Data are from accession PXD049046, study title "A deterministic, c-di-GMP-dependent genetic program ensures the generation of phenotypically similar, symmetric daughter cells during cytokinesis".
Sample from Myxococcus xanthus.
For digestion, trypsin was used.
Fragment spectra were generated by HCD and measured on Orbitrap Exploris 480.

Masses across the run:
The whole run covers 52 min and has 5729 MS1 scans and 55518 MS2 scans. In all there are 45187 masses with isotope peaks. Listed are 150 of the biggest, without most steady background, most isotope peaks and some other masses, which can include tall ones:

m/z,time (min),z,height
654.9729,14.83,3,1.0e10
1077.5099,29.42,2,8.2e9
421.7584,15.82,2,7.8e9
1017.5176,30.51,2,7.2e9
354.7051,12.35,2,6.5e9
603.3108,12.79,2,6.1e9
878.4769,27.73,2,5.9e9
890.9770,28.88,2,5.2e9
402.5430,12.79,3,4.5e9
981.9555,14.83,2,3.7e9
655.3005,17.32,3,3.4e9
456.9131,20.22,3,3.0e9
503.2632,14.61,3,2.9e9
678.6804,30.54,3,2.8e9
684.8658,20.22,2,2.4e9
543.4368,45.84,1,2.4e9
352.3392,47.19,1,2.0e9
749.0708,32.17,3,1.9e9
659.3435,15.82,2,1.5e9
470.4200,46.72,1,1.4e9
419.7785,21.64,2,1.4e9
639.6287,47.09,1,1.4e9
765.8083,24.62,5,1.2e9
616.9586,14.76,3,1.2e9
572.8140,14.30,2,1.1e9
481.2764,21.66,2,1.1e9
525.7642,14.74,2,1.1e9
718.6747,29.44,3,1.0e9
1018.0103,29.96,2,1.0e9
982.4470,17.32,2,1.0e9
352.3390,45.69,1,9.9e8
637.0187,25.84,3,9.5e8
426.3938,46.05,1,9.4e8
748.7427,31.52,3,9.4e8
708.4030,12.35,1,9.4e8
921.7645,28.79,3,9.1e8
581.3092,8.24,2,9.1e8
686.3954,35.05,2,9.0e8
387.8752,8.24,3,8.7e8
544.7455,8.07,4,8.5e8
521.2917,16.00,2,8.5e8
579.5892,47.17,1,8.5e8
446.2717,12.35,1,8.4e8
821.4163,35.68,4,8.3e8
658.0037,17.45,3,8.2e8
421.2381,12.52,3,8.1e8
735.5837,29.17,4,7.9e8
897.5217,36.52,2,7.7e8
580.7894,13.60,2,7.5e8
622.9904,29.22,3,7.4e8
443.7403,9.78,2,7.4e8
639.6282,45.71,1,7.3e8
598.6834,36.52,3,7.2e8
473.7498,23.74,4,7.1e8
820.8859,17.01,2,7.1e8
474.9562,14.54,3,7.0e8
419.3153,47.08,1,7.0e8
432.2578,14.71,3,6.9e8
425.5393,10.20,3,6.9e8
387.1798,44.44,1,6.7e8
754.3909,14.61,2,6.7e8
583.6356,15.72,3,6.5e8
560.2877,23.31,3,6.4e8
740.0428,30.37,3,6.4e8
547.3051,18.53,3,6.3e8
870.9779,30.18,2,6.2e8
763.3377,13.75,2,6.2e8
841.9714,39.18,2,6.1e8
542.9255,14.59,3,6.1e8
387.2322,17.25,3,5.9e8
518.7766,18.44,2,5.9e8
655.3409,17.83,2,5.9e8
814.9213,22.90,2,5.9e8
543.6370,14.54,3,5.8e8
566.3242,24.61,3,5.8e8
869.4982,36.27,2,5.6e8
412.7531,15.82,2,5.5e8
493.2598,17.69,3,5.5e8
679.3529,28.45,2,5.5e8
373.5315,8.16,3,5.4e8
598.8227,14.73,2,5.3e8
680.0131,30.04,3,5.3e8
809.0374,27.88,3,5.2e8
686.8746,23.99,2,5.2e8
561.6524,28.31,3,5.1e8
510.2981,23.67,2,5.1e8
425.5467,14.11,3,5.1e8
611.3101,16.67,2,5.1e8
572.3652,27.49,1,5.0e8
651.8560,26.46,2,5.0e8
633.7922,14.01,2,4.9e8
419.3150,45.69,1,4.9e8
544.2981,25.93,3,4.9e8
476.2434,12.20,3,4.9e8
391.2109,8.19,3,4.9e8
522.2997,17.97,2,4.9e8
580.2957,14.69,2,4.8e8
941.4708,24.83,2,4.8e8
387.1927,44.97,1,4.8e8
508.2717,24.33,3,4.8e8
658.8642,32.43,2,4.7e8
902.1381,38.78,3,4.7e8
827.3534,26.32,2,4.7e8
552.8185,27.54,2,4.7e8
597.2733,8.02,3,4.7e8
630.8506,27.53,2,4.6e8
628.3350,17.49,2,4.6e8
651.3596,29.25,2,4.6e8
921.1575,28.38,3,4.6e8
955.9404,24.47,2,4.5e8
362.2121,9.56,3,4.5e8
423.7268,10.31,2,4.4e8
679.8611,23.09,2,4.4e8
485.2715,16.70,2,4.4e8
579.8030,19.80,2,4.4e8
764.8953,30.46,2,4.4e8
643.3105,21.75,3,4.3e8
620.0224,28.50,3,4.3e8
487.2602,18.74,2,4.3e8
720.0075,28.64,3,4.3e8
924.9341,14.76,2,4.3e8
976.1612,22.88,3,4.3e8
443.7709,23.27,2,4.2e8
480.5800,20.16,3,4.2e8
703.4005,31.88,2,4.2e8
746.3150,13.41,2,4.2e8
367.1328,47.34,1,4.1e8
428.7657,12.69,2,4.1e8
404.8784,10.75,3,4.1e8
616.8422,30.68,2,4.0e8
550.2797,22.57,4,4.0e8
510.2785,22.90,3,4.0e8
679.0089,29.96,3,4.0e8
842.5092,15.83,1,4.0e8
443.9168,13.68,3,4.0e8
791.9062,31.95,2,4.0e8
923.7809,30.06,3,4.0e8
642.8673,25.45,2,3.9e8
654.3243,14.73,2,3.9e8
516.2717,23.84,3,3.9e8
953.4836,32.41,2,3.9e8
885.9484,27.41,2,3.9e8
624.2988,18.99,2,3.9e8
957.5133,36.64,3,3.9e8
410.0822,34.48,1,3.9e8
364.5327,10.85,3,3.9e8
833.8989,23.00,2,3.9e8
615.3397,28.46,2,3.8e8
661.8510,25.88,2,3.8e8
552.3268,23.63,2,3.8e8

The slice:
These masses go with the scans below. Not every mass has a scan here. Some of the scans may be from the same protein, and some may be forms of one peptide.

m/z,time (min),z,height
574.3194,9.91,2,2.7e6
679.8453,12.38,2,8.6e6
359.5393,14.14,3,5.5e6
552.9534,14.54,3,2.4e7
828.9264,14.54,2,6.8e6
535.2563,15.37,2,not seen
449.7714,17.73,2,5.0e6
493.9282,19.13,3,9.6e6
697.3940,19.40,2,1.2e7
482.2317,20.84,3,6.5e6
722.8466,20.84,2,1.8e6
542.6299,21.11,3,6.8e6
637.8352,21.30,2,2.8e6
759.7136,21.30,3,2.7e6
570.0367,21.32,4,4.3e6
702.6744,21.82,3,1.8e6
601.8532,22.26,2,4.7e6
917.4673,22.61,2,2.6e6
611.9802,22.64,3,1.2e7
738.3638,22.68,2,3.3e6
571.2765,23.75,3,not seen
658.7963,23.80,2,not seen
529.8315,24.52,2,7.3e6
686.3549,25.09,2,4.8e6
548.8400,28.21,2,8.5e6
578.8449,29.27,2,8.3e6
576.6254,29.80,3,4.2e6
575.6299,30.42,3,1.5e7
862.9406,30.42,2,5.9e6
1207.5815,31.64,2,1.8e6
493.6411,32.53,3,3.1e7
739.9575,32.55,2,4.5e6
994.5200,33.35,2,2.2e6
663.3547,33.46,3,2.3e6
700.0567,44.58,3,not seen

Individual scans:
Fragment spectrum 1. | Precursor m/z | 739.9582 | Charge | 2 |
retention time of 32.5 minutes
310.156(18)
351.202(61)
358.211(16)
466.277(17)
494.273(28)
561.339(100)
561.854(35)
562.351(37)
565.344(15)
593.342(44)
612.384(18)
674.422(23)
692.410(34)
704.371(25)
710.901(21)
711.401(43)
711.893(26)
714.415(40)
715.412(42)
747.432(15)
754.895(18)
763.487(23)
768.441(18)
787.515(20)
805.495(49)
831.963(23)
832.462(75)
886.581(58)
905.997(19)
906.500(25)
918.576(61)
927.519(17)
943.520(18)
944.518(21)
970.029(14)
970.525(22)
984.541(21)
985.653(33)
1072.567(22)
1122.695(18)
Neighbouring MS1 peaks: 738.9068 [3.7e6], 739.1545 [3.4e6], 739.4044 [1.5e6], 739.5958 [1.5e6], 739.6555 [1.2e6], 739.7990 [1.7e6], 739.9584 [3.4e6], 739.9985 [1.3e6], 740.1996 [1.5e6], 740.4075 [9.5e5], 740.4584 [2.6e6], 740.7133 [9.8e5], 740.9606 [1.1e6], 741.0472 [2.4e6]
Candidate peptides: {"LAATHVVIIPIFGK": "high"}
Fragment assignments: y3 = 351.202; y5 = 561.339; y6 = 674.422; y7 = 787.515; y8 = 886.581; y9 = 985.653; y10 = 1122.695; y10++ = 561.854; y11++ = 612.384; b5 = 494.273; b6 = 593.342; b7 = 692.410; b8 = 805.495; b9 = 918.576; a5 = 466.277; a6 = 565.344; internal-PIF = 358.211; y10++ iso1 = 562.351

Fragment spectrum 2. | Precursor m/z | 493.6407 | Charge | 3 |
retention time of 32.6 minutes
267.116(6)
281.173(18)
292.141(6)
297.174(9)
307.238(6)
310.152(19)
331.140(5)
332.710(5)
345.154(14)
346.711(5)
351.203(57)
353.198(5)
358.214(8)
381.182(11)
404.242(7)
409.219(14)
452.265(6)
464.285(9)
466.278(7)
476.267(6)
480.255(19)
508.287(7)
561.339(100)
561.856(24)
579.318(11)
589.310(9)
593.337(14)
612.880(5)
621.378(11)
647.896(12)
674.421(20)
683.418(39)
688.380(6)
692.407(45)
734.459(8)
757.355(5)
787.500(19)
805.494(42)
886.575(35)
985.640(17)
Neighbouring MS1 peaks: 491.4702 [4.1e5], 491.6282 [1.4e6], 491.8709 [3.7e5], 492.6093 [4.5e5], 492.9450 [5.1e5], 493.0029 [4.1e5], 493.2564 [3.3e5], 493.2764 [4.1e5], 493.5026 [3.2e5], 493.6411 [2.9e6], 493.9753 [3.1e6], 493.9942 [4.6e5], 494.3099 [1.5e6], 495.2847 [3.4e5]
Same neutral mass as scan 1, in a different charge state and at about the same time. The peaks in common include scan 1's b8, y3, y5, y6, y7, y8, y9 and y10++.
Candidate peptides: {"LAATHVVIIPIFGK": "high"}
Fragment assignments: y3 = 351.203; y4 = 464.285; y5 = 561.339; y5++ = 281.173; y6 = 674.421; y7 = 787.500; y8 = 886.575; y9 = 985.640; y10++ = 561.856; y12++ = 647.896; y13++ = 683.418; b6 = 593.337; b6++ = 297.174; b7 = 692.407; b7++ = 346.711; b8 = 805.494; b5-H2O = 476.267; internal-ATH-H2O = 292.141; internal-ATH = 310.152; internal-PIF = 358.214; internal-ATHV = 409.219

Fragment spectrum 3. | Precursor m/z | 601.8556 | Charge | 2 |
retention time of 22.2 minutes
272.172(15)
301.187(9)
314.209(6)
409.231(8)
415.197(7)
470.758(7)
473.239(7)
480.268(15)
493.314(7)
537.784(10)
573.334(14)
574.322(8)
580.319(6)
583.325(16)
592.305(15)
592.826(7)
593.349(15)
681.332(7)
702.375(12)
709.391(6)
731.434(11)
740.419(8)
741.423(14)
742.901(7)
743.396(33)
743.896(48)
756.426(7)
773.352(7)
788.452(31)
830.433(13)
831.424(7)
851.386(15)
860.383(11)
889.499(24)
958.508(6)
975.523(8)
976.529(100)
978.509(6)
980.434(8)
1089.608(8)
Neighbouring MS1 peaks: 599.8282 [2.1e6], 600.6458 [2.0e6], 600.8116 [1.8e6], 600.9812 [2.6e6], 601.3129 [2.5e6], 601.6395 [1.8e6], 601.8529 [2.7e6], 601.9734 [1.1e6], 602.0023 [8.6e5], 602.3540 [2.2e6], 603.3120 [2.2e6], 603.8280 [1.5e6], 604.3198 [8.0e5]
Candidate peptides: {"LLSTGGTLEALK": "fairly high"}
Fragment assignments: y7 = 731.434; y8 = 788.452; y9 = 889.499; y10 = 976.529; y11 = 1089.608; b3 = 314.209; y10-H2O = 958.508; precursor-NH3++ = 593.349

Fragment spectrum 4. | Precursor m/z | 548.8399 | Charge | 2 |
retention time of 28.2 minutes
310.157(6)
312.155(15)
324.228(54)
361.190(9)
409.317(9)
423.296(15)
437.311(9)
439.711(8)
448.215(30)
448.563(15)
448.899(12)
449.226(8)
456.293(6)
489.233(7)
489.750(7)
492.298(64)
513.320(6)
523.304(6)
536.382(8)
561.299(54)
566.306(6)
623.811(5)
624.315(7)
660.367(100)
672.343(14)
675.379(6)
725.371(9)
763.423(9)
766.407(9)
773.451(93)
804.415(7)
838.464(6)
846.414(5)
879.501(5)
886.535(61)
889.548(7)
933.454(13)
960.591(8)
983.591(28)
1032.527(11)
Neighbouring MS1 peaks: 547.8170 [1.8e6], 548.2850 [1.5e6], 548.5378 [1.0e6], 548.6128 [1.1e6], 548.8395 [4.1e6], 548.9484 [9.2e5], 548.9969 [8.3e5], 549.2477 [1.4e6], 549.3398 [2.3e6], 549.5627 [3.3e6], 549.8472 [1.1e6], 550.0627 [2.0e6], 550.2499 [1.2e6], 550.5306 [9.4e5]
Candidate peptides: {"IPLIVLSADR": "high"}
Fragment assignments: y4 = 448.215; y5 = 561.299; y6 = 660.367; y7 = 773.451; y8 = 886.535; y9 = 983.591; y9++ = 492.298; b3 = 324.228; b4 = 437.311; b5 = 536.382; a4 = 409.317; internal-PLIV = 423.296

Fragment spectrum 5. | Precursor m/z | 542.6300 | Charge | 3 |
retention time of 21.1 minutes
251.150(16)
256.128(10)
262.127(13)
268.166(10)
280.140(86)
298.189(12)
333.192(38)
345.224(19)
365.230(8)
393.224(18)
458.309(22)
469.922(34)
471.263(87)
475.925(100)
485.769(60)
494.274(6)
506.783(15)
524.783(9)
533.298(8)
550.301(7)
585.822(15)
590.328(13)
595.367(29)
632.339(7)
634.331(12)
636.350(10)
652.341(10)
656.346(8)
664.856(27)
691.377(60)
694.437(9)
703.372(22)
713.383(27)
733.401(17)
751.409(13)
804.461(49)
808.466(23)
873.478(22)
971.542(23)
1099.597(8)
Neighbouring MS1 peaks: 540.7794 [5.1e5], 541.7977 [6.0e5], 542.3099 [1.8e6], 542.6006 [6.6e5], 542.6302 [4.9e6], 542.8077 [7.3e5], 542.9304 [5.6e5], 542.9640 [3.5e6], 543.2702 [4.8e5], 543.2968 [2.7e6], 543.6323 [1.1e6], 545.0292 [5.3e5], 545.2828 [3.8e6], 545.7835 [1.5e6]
Candidate peptides: {"LSPGTAQYNVHLGLR": "high"}
Fragment assignments: y3 = 345.224; y4 = 458.309; y5 = 595.367; y5++ = 298.189; y6 = 694.437; y8 = 971.542; y9 = 1099.597; y9++ = 550.301; y10++ = 585.822; y11++ = 636.350; y12++ = 664.856; y13++ = 713.383; y13+++ = 475.925; y12-NH3++ = 656.346; internal-PGT = 256.128

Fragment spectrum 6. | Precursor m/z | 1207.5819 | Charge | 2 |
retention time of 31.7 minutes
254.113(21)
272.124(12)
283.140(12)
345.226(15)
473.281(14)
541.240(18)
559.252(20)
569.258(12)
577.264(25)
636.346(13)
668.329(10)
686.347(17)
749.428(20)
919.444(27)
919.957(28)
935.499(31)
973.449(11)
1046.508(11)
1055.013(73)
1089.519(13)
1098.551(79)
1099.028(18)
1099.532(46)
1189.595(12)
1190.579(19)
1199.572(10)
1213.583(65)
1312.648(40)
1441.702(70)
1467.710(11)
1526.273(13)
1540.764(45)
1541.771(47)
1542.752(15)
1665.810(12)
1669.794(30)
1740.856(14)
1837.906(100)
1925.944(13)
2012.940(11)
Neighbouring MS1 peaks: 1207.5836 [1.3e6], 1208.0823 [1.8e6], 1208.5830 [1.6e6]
Candidate peptides: {"FASPSSPAEVEVDYGELYQAVR": "high"}
Fragment assignments: y3 = 345.226; y4 = 473.281; y5 = 636.346; y6 = 749.428; y8 = 935.499; y9 = 1098.551; y10 = 1213.583; y11 = 1312.648; y12 = 1441.702; y13 = 1540.764; y14 = 1669.794; y15 = 1740.856; y16 = 1837.906; y16++ = 919.444; y19++ = 1055.013; b6 = 577.264; b10 = 973.449; y19-NH3++ = 1046.508; y20-H2O++ = 1089.519; b6-H2O = 559.252; internal-SPS-H2O = 254.113; internal-SPS = 272.124; internal-PSSPAE = 569.258; y13 iso1 = 1541.771

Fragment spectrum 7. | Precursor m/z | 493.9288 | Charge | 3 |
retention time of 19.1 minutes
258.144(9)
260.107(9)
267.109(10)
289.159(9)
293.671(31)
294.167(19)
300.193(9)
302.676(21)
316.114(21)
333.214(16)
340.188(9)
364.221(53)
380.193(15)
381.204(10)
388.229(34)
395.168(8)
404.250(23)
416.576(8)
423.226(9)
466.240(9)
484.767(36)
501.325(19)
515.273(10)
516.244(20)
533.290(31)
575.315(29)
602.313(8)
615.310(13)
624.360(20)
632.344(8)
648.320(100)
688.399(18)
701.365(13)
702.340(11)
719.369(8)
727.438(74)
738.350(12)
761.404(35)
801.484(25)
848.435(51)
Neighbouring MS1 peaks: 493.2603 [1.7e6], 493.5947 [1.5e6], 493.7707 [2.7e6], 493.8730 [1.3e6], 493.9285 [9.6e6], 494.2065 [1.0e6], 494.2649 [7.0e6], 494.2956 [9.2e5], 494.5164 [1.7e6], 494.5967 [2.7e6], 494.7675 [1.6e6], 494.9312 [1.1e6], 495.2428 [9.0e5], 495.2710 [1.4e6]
Candidate peptides: {"QKEFVSLDEAVSK": "high"}
Fragment assignments: y3 = 333.214; y4 = 404.250; y5 = 533.290; y6 = 648.320; y7 = 761.404; y7++ = 381.204; y8 = 848.435; b5 = 632.344; b6 = 719.369; y5-H2O++ = 258.144; b4-NH3 = 516.244; b5-NH3 = 615.310; b6-H2O = 701.365; b6-NH3 = 702.340; internal-VSL = 300.193; internal-DEA = 316.114

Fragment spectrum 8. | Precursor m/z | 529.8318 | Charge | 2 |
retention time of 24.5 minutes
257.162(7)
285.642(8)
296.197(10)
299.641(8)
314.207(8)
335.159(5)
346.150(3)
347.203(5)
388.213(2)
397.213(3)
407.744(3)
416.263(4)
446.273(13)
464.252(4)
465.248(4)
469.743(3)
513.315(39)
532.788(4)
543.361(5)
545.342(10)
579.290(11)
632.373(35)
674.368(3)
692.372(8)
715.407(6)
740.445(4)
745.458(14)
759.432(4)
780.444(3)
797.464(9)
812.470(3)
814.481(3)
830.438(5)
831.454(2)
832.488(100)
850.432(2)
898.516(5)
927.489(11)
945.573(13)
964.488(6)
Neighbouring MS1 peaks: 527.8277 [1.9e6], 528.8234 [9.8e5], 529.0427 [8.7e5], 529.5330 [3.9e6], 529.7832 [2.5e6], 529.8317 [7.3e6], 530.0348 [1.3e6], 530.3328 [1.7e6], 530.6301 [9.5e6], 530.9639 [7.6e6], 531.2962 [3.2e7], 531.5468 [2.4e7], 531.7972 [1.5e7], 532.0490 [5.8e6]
Candidate peptides: {"ILSLSVVATR": "high"}
Fragment assignments: y3 = 347.203; y4 = 446.273; y5 = 545.342; y6 = 632.373; y7 = 745.458; y8 = 832.488; y9 = 945.573; b3 = 314.207; y8-H2O = 814.481; y8-H2O++ = 407.744; b3-H2O = 296.197
Likely interfering peptide: HVVENLTGNLPALGR/3 at m/z 530.63, with y4 = 416.263; b4 = 465.248; y5 = 513.315; b5 = 579.290; b6 = 692.372; y7 = 740.445; y8 = 797.464; y9 = 898.516; b9 = 964.488

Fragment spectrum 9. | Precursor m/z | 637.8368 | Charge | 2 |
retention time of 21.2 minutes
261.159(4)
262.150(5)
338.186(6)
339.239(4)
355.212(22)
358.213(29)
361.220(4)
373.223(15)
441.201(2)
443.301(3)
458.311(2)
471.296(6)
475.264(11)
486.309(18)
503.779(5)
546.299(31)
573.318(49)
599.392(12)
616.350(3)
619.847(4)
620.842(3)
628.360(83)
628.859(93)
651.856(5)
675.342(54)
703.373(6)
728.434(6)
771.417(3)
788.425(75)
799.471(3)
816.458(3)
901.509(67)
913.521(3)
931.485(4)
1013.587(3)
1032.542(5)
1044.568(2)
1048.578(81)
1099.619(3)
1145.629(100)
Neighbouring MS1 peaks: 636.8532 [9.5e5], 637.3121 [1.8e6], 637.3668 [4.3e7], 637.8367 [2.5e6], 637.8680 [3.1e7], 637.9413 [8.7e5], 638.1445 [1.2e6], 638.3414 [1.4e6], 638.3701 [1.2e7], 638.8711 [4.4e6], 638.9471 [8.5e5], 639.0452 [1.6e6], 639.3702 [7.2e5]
Candidate peptides: {"ETLDLSLQEAR": "fairly high"}
Fragment assignments: y6 = 703.373; y7 = 816.458; y8 = 931.485; y9 = 1044.568; y10 = 1145.629; y10++ = 573.318; b4-H2O = 441.201
Likely interfering peptide: KPFLLEANVSR/2 at m/z 637.37, with y2 = 262.150; y3 = 361.220; b3 = 373.223; y4 = 475.264; b4 = 486.309; y5 = 546.299; b5 = 599.392; y6 = 675.342; b6 = 728.434; y7 = 788.425; b7 = 799.471; y8 = 901.509; b8 = 913.521; y9 = 1048.578; b10 = 1099.619

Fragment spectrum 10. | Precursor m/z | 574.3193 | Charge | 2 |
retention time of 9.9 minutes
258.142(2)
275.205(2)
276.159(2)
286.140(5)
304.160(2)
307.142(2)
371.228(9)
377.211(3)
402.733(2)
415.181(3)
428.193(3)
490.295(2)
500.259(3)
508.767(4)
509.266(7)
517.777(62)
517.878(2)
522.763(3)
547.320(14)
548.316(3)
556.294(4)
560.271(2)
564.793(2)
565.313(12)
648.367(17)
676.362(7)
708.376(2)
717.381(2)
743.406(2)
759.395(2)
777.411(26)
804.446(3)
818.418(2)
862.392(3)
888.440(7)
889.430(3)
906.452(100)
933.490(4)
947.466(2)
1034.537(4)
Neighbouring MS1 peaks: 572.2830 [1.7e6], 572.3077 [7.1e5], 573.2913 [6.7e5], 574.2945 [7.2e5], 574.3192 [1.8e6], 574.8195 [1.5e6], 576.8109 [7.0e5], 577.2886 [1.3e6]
Candidate peptides: {"IKEETGLTTR": "high"}
Fragment assignments: y3 = 377.211; y4 = 490.295; y5 = 547.320; y6 = 648.367; y7 = 777.411; y8 = 906.452; y9 = 1034.537; y9++ = 517.777; b3 = 371.228; y7-H2O = 759.395; y8-H2O = 888.440; y8-NH3 = 889.430; y9-H2O++ = 508.767; y9-NH3++ = 509.266; precursor-H2O++ = 565.313; internal-KE = 258.142

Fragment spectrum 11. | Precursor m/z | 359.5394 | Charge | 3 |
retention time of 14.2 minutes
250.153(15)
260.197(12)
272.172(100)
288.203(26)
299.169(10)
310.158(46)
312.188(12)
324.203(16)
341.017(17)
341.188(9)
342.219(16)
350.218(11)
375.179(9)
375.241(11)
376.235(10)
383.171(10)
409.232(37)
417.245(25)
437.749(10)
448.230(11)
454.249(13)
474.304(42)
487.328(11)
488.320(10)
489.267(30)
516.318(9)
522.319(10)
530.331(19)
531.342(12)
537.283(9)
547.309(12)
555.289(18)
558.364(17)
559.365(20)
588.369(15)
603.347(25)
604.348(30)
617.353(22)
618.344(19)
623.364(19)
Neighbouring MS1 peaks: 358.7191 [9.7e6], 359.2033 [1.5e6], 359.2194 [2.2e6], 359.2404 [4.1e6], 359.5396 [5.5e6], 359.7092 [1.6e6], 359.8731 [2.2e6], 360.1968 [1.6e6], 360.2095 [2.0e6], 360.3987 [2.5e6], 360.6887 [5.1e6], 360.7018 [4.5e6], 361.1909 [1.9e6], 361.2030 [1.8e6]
Candidate peptides: {"VK[Biotin]TLHPR": "fairly high"}
Fragment assignments: y2 = 272.172; y3 = 409.232; y4 = 522.319; y5 = 623.364; y5++ = 312.188; y6++ = 489.267; b2 = 454.249; b3 = 555.289; b3-H2O = 537.283

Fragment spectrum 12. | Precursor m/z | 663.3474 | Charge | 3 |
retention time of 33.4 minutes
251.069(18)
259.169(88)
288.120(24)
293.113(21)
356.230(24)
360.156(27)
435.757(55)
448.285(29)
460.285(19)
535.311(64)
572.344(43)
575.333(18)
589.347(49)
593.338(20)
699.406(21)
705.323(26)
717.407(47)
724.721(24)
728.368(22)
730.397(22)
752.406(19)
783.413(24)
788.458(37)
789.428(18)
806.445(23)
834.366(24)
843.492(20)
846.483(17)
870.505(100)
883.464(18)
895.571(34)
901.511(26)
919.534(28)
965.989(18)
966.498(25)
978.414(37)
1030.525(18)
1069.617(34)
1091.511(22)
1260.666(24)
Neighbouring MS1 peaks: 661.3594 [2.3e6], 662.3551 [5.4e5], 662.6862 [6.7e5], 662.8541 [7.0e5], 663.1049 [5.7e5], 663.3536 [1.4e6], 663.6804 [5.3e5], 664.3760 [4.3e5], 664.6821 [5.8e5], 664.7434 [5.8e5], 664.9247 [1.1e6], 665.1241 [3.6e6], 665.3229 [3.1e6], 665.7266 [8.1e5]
Candidate peptides: {"SEALAQQPFDLAQGPLFR": "fairly high"}
Fragment assignments: y5 = 589.347; y6 = 717.407; y8 = 901.511; y11 = 1260.666; b3 = 288.120; b7 = 728.368

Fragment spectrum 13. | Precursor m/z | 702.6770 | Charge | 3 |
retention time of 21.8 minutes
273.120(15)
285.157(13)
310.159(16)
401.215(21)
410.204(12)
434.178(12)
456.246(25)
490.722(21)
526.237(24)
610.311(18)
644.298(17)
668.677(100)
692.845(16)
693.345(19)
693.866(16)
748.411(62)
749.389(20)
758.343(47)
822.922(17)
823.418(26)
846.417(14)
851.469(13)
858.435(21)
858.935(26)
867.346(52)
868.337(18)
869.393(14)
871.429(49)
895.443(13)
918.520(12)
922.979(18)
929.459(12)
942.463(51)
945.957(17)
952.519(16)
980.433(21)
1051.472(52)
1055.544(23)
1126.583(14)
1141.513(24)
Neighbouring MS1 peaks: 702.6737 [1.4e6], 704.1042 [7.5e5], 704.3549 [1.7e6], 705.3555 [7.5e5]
Candidate peptides: {"AHSPTEDEIAIAINNEPER": "fairly high"}
Fragment assignments: y3 = 401.215; y5 = 644.298; y6 = 758.343; y7 = 871.429; y8 = 942.463; y9 = 1055.544; y10 = 1126.583; b8 = 867.346; b8++ = 434.178; b9 = 980.433; b9++ = 490.722; b10 = 1051.472; b10++ = 526.237

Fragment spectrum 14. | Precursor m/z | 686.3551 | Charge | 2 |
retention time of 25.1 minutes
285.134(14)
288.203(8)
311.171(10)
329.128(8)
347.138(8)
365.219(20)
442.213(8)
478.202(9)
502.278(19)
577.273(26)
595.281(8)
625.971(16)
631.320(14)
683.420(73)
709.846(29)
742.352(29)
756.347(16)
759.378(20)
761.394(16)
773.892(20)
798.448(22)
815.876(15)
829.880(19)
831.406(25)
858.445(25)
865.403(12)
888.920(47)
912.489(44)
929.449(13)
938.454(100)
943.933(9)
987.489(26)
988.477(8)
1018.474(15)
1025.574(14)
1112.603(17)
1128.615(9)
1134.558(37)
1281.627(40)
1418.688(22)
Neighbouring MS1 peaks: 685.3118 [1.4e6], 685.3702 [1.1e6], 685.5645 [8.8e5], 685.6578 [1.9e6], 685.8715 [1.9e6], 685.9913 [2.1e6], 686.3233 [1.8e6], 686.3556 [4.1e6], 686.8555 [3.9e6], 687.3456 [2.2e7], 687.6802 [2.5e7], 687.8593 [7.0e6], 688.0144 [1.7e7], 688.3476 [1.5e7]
Candidate peptides: {"AGMSLNDPANLIR": "high"}
Fragment assignments: y2 = 288.203; y6 = 683.420; y7 = 798.448; y8 = 912.489; y9 = 1025.574; y10 = 1112.603; b4 = 347.138; b4-H2O = 329.128; b5-H2O = 442.213
Likely interfering peptide: AIVDDKHFFEVQEHFAK/3 at m/z 687.35, with y3 = 365.219; y4 = 502.278; y5 = 631.320; y6 = 759.378; y7 = 858.445; y8 = 987.489; y9 = 1134.558; y10 = 1281.627; y11 = 1418.688

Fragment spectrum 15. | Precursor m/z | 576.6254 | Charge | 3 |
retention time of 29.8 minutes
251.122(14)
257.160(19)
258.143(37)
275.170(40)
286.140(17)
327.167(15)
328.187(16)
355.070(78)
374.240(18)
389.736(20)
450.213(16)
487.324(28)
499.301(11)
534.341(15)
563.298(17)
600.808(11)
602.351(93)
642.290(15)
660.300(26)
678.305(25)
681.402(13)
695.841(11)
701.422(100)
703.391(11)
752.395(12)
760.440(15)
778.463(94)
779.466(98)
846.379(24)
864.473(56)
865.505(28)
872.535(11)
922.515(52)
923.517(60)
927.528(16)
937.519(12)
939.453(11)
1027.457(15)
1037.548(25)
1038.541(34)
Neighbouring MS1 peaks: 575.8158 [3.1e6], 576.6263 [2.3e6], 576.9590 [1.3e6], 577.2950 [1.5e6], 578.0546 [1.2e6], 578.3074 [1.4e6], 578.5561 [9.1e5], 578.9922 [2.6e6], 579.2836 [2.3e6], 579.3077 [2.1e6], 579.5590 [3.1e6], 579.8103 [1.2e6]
Candidate peptides: {"EKGFSEWYVDLVQK": "high"}
Fragment assignments: y2 = 275.170; y3 = 374.240; y4 = 487.324; y5 = 602.351; y6 = 701.422; y7 = 864.473; b2 = 258.143; b6 = 678.305; b8 = 1027.457; y2-H2O = 257.160; b6-H2O = 660.300; b7-H2O = 846.379; internal-VDL = 328.187
Likely interfering peptide: LDGSPFFIVR/2 at m/z 575.82, with b3 = 286.140; y4 = 534.341; y6 = 778.463; y8 = 922.515

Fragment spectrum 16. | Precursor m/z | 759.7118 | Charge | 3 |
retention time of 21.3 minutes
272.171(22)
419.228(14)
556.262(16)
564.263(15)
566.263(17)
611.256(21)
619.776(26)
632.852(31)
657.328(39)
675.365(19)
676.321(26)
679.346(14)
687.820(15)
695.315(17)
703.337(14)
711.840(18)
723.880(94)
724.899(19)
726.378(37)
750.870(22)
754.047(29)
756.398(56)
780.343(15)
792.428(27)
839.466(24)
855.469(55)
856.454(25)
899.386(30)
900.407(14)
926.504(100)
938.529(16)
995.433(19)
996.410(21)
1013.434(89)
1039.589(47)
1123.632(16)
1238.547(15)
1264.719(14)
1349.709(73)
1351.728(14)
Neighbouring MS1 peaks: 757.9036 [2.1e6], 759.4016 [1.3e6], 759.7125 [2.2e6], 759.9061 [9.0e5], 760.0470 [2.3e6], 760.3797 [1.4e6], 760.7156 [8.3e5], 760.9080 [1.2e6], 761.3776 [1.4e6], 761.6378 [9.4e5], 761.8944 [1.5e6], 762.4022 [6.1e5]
Candidate peptides: {"EAEHVEGFNPQLAVVTHAGGSK": "fairly high"}
Fragment assignments: y5 = 419.228; y7 = 657.328; y8 = 756.398; y9 = 855.469; y10 = 926.504; y11 = 1039.589; y13 = 1264.719; y13++ = 632.852; y17++ = 856.454; b5 = 566.263; b8 = 899.386; b9 = 1013.434; b11 = 1238.547; b11++ = 619.776; b12++ = 676.321; b13++ = 711.840; b9-H2O = 995.433; b9-NH3 = 996.410; b11-NH3++ = 611.256; b13-NH3++ = 703.337; precursor-NH3+++ = 754.047

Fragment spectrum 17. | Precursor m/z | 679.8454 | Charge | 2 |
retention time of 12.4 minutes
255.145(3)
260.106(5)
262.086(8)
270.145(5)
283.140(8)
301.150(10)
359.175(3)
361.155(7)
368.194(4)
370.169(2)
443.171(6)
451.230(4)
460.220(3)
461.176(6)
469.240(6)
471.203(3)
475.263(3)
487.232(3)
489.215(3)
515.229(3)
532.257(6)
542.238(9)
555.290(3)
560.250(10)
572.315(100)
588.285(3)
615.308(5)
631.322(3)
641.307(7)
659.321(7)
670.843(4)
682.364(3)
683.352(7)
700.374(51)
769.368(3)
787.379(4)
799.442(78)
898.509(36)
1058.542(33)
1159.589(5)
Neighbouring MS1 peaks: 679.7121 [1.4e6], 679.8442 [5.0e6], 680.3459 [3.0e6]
Candidate peptides: {"AGATC[Carbamidomethyl]VVQPGGSVR": "high"}
Fragment assignments: y5 = 475.263; y6 = 572.315; y7 = 700.374; y8 = 799.442; y9 = 898.509; y10 = 1058.542; y11 = 1159.589; b4 = 301.150; b6 = 560.250; b7 = 659.321; b8 = 787.379; y6-NH3 = 555.290; y7-H2O = 682.364; y7-NH3 = 683.352; b4-H2O = 283.140; b5-H2O = 443.171; b6-H2O = 542.238; b7-H2O = 641.307; b8-H2O = 769.368; a6 = 532.257; a7 = 631.322; precursor-H2O++ = 670.843; internal-C[Carbamidomethyl]V = 260.106; internal-TC[Carbamidomethyl] = 262.086; internal-C[Carbamidomethyl]VV = 359.175; internal-TC[Carbamidomethyl]V = 361.155; internal-TC[Carbamidomethyl]VV = 460.220; internal-C[Carbamidomethyl]VVQ = 487.232

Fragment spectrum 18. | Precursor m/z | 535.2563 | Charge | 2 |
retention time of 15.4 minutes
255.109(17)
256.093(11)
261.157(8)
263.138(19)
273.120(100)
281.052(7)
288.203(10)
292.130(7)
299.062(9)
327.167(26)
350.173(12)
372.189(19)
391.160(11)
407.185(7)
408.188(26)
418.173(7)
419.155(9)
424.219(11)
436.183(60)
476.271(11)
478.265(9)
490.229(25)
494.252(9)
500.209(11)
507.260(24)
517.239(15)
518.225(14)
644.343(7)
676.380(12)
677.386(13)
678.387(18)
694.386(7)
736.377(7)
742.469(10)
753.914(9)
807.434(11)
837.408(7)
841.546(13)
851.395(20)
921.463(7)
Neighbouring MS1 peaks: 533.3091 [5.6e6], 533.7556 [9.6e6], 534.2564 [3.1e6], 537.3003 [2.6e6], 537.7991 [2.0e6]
Candidate peptides: {"AFDTQFQGR": "fairly high"}
Fragment assignments: y4 = 507.260; y6 = 736.377; y7 = 851.395

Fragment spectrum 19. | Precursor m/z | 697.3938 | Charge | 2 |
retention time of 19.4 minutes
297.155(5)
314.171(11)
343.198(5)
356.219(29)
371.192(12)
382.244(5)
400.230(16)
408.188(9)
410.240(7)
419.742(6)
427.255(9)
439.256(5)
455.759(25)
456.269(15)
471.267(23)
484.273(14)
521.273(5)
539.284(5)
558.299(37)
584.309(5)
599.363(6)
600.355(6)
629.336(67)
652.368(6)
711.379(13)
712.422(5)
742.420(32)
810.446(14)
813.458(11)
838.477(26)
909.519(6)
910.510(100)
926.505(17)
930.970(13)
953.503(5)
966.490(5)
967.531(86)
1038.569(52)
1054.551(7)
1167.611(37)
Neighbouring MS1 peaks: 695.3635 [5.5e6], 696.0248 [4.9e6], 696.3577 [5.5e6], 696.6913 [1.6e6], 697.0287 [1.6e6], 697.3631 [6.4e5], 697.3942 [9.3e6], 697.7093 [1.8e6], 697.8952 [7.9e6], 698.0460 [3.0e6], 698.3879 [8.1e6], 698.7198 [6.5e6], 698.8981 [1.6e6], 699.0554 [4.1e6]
Candidate peptides: {"LLEAGPALASPQAR": "high"}
Fragment assignments: y4 = 471.267; y5 = 558.299; y6 = 629.336; y7 = 742.420; y8 = 813.458; y9 = 910.510; y9++ = 455.759; y10 = 967.531; y11 = 1038.569; y12 = 1167.611; y12++ = 584.309; b3 = 356.219; b4 = 427.255; b5 = 484.273; b7 = 652.368; internal-PQA = 297.155; internal-LEA = 314.171; internal-ALAS = 343.198; internal-LEAG = 371.192

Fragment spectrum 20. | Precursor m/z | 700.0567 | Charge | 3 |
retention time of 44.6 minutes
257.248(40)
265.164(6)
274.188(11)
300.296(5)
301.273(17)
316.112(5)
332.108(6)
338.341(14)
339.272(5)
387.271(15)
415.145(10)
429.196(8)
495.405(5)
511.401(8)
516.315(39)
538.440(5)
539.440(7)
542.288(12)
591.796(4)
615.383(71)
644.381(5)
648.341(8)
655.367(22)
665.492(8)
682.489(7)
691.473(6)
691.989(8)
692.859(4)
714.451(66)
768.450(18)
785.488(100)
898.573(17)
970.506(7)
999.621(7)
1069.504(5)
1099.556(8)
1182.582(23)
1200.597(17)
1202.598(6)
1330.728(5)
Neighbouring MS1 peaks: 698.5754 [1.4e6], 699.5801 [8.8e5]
Candidate peptides: {"LLGEELISDETIAVVELVR": "high"}
Fragment assignments: y2 = 274.188; y3 = 387.271; y4 = 516.315; y5 = 615.383; y6 = 714.451; y7 = 785.488; y8 = 898.573; y9 = 999.621; y12 = 1330.728; b5 = 542.288; b6 = 655.367; b7 = 768.450; b9 = 970.506; b10 = 1099.556; b11 = 1200.597; b11-H2O = 1182.582; internal-GEE = 316.112; internal-SDE = 332.108; internal-LGEE = 429.196

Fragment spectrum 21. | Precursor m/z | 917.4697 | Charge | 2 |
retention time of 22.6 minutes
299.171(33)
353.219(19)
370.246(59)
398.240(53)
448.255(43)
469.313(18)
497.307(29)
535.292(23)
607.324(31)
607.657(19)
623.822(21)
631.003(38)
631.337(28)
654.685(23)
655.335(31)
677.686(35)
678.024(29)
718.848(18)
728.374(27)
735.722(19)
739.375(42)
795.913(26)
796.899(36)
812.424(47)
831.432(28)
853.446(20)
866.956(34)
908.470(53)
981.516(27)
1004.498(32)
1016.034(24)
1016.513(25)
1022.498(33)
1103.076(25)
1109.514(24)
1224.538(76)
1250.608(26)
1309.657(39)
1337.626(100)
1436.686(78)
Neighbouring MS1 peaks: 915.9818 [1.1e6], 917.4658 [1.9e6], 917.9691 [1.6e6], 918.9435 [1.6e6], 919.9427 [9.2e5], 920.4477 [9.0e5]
Candidate peptides: {"AGLGVVLDDDDTKSPGFK": "fairly high"}
Fragment assignments: y4 = 448.255; y5 = 535.292; y10 = 1109.514; y11 = 1224.538; y12 = 1337.626; y13 = 1436.686; y13++ = 718.848; y15++ = 796.899; y16++ = 853.446; b4 = 299.171; b5 = 398.240; b6 = 497.307; a5 = 370.246; a6 = 469.313; precursor-H2O++ = 908.470

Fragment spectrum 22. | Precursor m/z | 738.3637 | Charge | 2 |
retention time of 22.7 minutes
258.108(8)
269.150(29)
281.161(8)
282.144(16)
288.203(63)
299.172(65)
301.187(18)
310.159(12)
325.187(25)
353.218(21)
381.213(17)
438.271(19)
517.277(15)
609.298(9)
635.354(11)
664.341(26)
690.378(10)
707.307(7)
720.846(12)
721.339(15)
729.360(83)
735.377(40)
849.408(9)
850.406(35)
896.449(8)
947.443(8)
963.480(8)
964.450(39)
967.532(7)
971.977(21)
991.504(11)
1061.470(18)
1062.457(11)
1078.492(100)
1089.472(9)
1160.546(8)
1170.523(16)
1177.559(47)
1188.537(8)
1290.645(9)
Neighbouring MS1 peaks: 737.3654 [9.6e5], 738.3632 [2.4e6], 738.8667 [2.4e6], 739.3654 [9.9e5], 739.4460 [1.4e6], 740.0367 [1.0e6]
Candidate peptides: {"QGLVNNDAFNDLR": "high"}
Fragment assignments: y2 = 288.203; y4 = 517.277; y5 = 664.341; y6 = 735.377; y7 = 850.406; y8 = 964.450; y9 = 1078.492; y10 = 1177.559; y11 = 1290.645; b3 = 299.172; b11 = 1188.537; y9-NH3 = 1061.470; b3-H2O = 281.161; b3-NH3 = 282.144; b4-NH3 = 381.213; b6-NH3 = 609.298; b11-H2O = 1170.523; precursor-H2O++ = 729.360

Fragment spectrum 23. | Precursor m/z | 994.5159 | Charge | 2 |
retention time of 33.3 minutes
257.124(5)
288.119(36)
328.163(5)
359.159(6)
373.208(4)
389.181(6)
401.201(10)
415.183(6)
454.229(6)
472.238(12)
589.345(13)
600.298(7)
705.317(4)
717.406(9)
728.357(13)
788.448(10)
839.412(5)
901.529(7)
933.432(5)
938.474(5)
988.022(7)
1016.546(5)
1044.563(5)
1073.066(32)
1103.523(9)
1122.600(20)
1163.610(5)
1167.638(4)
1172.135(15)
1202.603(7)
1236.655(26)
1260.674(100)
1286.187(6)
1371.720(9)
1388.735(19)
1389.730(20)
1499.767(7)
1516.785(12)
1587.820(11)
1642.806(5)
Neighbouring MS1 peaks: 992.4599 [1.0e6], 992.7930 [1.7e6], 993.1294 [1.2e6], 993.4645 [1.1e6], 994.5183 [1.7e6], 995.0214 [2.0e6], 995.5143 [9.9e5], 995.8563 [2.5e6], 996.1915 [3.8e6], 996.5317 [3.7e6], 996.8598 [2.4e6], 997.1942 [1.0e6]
The same neutral mass as scan 12, at another charge and at about the same time. Shared peaks include scan 12's b3, b7, y5, y6, y8 and y11.
Candidate peptides: {"SEALAQQPFDLAQGPLFR": "high"}
Fragment assignments: y5 = 589.345; y6 = 717.406; y7 = 788.448; y8 = 901.529; y9 = 1016.546; y10 = 1163.610; y11 = 1260.674; y12 = 1388.735; y13 = 1516.785; y14 = 1587.820; b3 = 288.119; b4 = 401.201; b5 = 472.238; b6 = 600.298; b7 = 728.357; y12-NH3 = 1371.720; y13-NH3 = 1499.767; b5-H2O = 454.229; a4 = 373.208; internal-QQ = 257.124; internal-AQQ = 328.163; y12 iso1 = 1389.730

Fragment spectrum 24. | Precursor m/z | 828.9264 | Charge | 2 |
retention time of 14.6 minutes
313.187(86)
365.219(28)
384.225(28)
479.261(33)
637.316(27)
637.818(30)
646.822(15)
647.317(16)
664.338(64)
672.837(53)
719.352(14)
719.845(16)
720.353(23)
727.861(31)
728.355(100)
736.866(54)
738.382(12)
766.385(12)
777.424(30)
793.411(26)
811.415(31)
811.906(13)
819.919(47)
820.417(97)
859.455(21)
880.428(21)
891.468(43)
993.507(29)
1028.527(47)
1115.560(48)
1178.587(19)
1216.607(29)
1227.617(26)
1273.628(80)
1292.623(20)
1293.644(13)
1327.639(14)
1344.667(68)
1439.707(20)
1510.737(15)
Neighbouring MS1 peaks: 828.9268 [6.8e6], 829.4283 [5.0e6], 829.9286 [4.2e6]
Candidate peptides: {"ALQAGTSHNLGQNFAK": "high"}
Fragment assignments: y3 = 365.219; y4 = 479.261; y6 = 664.338; y7 = 777.424; y8 = 891.468; y9 = 1028.527; y10 = 1115.560; y11 = 1216.607; y12 = 1273.628; y12++ = 637.316; y13 = 1344.667; y13++ = 672.837; y14++ = 736.866; y15++ = 793.411; b3 = 313.187; b4 = 384.225; b8 = 766.385; b9 = 880.428; b10 = 993.507; b12 = 1178.587; b13 = 1292.623; b13++ = 646.822; b14 = 1439.707; b14++ = 720.353; b15 = 1510.737; y6-NH3 = 647.317; y13-NH3 = 1327.639; y14-H2O++ = 727.861; y14-NH3++ = 728.355; b13-H2O++ = 637.818; precursor-H2O++ = 819.919; precursor-NH3++ = 820.417

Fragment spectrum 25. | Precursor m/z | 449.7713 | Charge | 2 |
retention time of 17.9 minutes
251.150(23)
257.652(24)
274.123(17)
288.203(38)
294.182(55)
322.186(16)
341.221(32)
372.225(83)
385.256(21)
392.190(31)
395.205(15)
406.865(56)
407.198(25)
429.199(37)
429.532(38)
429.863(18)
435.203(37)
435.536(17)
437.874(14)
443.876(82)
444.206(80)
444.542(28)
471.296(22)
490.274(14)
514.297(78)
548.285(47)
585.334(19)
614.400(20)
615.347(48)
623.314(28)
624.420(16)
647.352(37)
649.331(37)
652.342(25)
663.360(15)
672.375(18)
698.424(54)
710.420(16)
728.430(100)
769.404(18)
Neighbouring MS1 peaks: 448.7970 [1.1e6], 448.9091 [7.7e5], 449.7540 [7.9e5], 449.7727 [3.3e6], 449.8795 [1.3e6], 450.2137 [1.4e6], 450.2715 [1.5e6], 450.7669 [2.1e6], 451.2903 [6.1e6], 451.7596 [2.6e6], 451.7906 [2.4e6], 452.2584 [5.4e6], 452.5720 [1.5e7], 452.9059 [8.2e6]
Candidate peptides: {"AVLTPELR": "fairly high"}
Fragment assignments: y2 = 288.203; y4 = 514.297; y4++ = 257.652; y5 = 615.347; y6 = 728.430; y6-H2O = 710.420

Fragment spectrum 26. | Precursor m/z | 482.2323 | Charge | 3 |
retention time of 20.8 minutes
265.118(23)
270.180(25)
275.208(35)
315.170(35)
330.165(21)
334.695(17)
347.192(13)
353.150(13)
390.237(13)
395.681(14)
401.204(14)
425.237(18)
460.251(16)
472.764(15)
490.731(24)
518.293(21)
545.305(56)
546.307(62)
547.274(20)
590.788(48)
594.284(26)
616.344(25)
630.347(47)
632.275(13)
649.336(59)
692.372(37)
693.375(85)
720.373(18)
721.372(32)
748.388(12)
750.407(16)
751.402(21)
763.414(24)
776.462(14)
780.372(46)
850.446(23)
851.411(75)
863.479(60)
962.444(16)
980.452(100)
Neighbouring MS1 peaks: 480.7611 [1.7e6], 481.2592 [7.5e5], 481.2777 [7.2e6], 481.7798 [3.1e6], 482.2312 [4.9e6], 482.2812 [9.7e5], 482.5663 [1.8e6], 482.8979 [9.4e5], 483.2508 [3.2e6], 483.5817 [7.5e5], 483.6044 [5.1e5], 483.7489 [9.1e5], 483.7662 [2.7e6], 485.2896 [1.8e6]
Candidate peptides: {"TYSIEAMMQDKK": "high"}
Fragment assignments: y2 = 275.208; y3 = 390.237; y4 = 518.293; y5 = 649.336; y6 = 780.372; y7 = 851.411; y8 = 980.452; y8++ = 490.731; y9++ = 547.274; y10++ = 590.788; b2 = 265.118; b5 = 594.284; y8-H2O = 962.444; internal-SIE = 330.165; internal-SIEA = 401.204
Likely interfering peptide: LSFGVGVER/2 at m/z 482.27, with y4 = 460.251; y6 = 616.344; y7 = 763.414; y8 = 850.446

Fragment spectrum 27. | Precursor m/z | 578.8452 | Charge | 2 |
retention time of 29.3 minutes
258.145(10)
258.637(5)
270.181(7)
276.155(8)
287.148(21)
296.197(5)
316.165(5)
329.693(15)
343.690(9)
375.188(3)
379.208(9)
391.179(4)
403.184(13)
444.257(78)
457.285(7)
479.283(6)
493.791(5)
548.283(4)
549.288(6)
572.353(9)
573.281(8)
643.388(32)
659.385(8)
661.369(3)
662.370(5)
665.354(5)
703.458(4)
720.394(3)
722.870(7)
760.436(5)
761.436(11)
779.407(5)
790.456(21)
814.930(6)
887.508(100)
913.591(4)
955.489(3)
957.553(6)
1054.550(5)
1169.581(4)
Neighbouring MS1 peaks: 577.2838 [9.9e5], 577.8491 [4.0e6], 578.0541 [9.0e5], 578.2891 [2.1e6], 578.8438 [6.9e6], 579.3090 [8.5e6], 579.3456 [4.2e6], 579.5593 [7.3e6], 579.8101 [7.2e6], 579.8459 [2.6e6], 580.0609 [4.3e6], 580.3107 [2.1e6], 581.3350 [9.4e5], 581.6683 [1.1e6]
Candidate peptides: {"GLVPFAQGLVR": "high"}
Fragment assignments: y5 = 572.353; y6 = 643.388; y7 = 790.456; y8 = 887.508; y8++ = 444.257; y9++ = 493.791; b3 = 270.181; internal-PFA = 316.165

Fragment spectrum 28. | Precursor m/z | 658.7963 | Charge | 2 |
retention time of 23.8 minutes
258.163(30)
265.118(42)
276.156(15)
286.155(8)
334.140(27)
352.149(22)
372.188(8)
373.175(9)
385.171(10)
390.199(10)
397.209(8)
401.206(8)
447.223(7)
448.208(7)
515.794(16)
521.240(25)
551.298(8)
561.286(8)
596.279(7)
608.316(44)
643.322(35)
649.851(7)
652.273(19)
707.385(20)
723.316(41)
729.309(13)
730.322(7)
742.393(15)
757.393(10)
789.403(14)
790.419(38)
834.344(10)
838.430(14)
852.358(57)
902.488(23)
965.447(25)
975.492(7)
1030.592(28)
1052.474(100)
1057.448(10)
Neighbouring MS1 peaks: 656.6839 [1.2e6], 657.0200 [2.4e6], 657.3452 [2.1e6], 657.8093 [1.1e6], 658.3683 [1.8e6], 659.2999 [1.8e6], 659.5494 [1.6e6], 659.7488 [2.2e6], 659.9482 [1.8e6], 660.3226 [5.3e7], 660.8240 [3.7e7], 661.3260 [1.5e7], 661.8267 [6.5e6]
Compared with scan 26, the neutral mass is about 128.10 Da lighter. Recurring here: that scan's b2. Moved by the same mass: scan 26's y4 to 390.199 (y3 here), y5 to 521.240 (y4 here), y6 to 652.273 (y5 here), y7 to 723.316 (y6 here), y8 to 852.358 (y7 here).
Candidate peptides: {"TYSIEAMMQDK": "high"}
Fragment assignments: y3 = 390.199; y4 = 521.240; y5 = 652.273; y6 = 723.316; y7 = 852.358; y8 = 965.447; y9 = 1052.474; b2 = 265.118; b3 = 352.149; y3-H2O = 372.188; y3-NH3 = 373.175; y7-H2O = 834.344; b3-H2O = 334.140; b4-H2O = 447.223; internal-SIEA = 401.206

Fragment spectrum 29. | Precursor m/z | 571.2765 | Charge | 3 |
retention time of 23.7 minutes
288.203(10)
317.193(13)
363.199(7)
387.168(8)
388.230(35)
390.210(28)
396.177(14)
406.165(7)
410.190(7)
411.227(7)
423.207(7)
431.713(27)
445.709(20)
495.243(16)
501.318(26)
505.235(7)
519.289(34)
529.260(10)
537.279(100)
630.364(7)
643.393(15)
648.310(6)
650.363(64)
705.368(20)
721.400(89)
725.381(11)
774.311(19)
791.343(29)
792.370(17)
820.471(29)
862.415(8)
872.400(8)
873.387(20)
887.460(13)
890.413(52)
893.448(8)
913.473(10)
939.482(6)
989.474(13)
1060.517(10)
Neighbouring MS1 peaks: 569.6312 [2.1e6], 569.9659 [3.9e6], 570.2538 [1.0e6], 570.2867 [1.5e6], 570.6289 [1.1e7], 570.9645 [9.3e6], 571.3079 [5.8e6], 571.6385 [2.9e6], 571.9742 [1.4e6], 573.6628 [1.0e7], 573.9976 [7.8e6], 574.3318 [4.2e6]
Candidate peptides: {"MHHVWQTSWGVSTR": "fairly high"}
Fragment assignments: y3 = 363.199; y5 = 519.289; y6 = 705.368; y8 = 893.448; b3 = 406.165; b4 = 505.235; b6++ = 410.190
Likely interfering peptide: QNPHGEAGVVAIFSQR/3 at m/z 570.63, with y3 = 390.210; y4 = 537.279; y5 = 650.363; y6 = 721.400; b8 = 791.343; y7 = 820.471; b9 = 890.413; b10 = 989.474; b11 = 1060.517

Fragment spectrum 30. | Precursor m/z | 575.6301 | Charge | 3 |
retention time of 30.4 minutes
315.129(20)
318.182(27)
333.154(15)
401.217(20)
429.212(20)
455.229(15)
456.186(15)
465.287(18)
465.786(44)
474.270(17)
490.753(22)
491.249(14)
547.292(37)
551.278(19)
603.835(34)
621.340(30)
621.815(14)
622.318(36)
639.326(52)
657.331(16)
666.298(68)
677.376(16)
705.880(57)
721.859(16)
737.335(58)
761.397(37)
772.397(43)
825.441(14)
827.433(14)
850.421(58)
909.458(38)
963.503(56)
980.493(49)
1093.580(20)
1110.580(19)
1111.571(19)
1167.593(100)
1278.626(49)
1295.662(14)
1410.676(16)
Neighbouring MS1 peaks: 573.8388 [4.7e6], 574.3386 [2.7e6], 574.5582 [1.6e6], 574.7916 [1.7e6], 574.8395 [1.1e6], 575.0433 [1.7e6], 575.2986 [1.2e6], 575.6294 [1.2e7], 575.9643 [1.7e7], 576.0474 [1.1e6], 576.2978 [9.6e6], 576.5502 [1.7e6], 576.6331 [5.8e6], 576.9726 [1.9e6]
Candidate peptides: {"ADQGFLLAHWNLDPK": "high"}
Fragment assignments: y6 = 772.397; y7 = 909.458; y7++ = 455.229; y8 = 980.493; y8++ = 490.753; y9 = 1093.580; y9++ = 547.292; y10++ = 603.835; y11++ = 677.376; y12++ = 705.880; b3 = 315.129; y13-NH3++ = 761.397; internal-GFL = 318.182; internal-QGF = 333.154

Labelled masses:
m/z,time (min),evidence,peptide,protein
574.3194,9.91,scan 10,IKEETGLTTR,proS
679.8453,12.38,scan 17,AGATC[Carbamidomethyl]VVQPGGSVR,purH
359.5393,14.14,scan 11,VK[Biotin]TLHPR,purH
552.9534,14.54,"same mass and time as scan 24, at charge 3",ALQAGTSHNLGQNFAK,proS
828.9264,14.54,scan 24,ALQAGTSHNLGQNFAK,proS
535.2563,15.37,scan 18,AFDTQFQGR,proS
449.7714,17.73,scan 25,AVLTPELR,Non-ribosomal peptide synthase MxaA (Q1D3T0)
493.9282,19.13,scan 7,QKEFVSLDEAVSK,proS
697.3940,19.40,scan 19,LLEAGPALASPQAR,purH
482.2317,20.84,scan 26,TYSIEAMMQDKK,proS
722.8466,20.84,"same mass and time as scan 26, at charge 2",TYSIEAMMQDKK,proS
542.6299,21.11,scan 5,LSPGTAQYNVHLGLR,Non-ribosomal peptide synthase MxaA (Q1D3T0)
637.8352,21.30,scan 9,ETLDLSLQEAR,histidine kinase (Q1D6C9)
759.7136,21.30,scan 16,EAEHVEGFNPQLAVVTHAGGSK,proS
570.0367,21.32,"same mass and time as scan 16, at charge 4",EAEHVEGFNPQLAVVTHAGGSK,proS
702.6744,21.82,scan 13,AHSPTEDEIAIAINNEPER,histidine kinase (Q1D6C9)
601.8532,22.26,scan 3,LLSTGGTLEALK,purH
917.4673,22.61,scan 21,AGLGVVLDDDDTKSPGFK,proS
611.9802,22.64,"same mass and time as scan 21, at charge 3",AGLGVVLDDDDTKSPGFK,proS
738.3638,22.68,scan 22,QGLVNNDAFNDLR,histidine kinase (Q1D6C9)
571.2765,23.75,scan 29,MHHVWQTSWGVSTR,proS
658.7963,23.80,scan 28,TYSIEAMMQDK,proS
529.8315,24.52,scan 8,ILSLSVVATR,histidine kinase (Q1D6C9)
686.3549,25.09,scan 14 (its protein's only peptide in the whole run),AGMSLNDPANLIR,Lipoprotein (Q1D2W8) (rests on one peptide)
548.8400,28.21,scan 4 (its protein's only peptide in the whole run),IPLIVLSADR,Two-component system response regulator (A0AAE6FZR8) (rests on one peptide)
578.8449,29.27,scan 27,GLVPFAQGLVR,purH
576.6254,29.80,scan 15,EKGFSEWYVDLVQK,proS
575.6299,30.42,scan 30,ADQGFLLAHWNLDPK,proS
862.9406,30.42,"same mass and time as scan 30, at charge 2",ADQGFLLAHWNLDPK,proS
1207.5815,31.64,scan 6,FASPSSPAEVEVDYGELYQAVR,histidine kinase (Q1D6C9)
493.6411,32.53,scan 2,LAATHVVIIPIFGK,proS
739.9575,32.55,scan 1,LAATHVVIIPIFGK,proS
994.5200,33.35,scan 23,SEALAQQPFDLAQGPLFR,Non-ribosomal peptide synthase MxaA (Q1D3T0)
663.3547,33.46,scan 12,SEALAQQPFDLAQGPLFR,Non-ribosomal peptide synthase MxaA (Q1D3T0)
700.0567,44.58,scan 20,LLGEELISDETIAVVELVR,histidine kinase (Q1D6C9)

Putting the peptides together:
- Scans 1, 2, 7, 10, 15, 16, 18, 21, 24, 26, 28, 29 and 30: 12 peptides of Proline--tRNA ligase (proS, Q1CXV1). These scans cover residues 15-28, 84-105, 215-251, 255-268, 289-302, 325-342, 376-388, 425-439 and 444-453 of its 483 residues.
- Scans 3, 11, 17, 19 and 27: 5 peptides of Bifunctional purine biosynthesis protein PurH (purH, Q1D898). These scans cover residues 12-22, 27-38, 61-67, 348-361 and 476-489 of its 514 residues.
- Scans 5, 12, 23 and 25: 3 peptides of Non-ribosomal peptide synthase MxaA (MXAN_4525, Q1D3T0). These scans cover residues 31-38, 90-104 and 173-190 of its 1515 residues.
- Scans 6, 8, 9, 13, 20 and 22: 6 peptides of histidine kinase (MXAN_3606, Q1D6C9). These scans cover residues 39-57, 268-286, 323-333, 402-414, 496-505 and 598-619 of its 716 residues.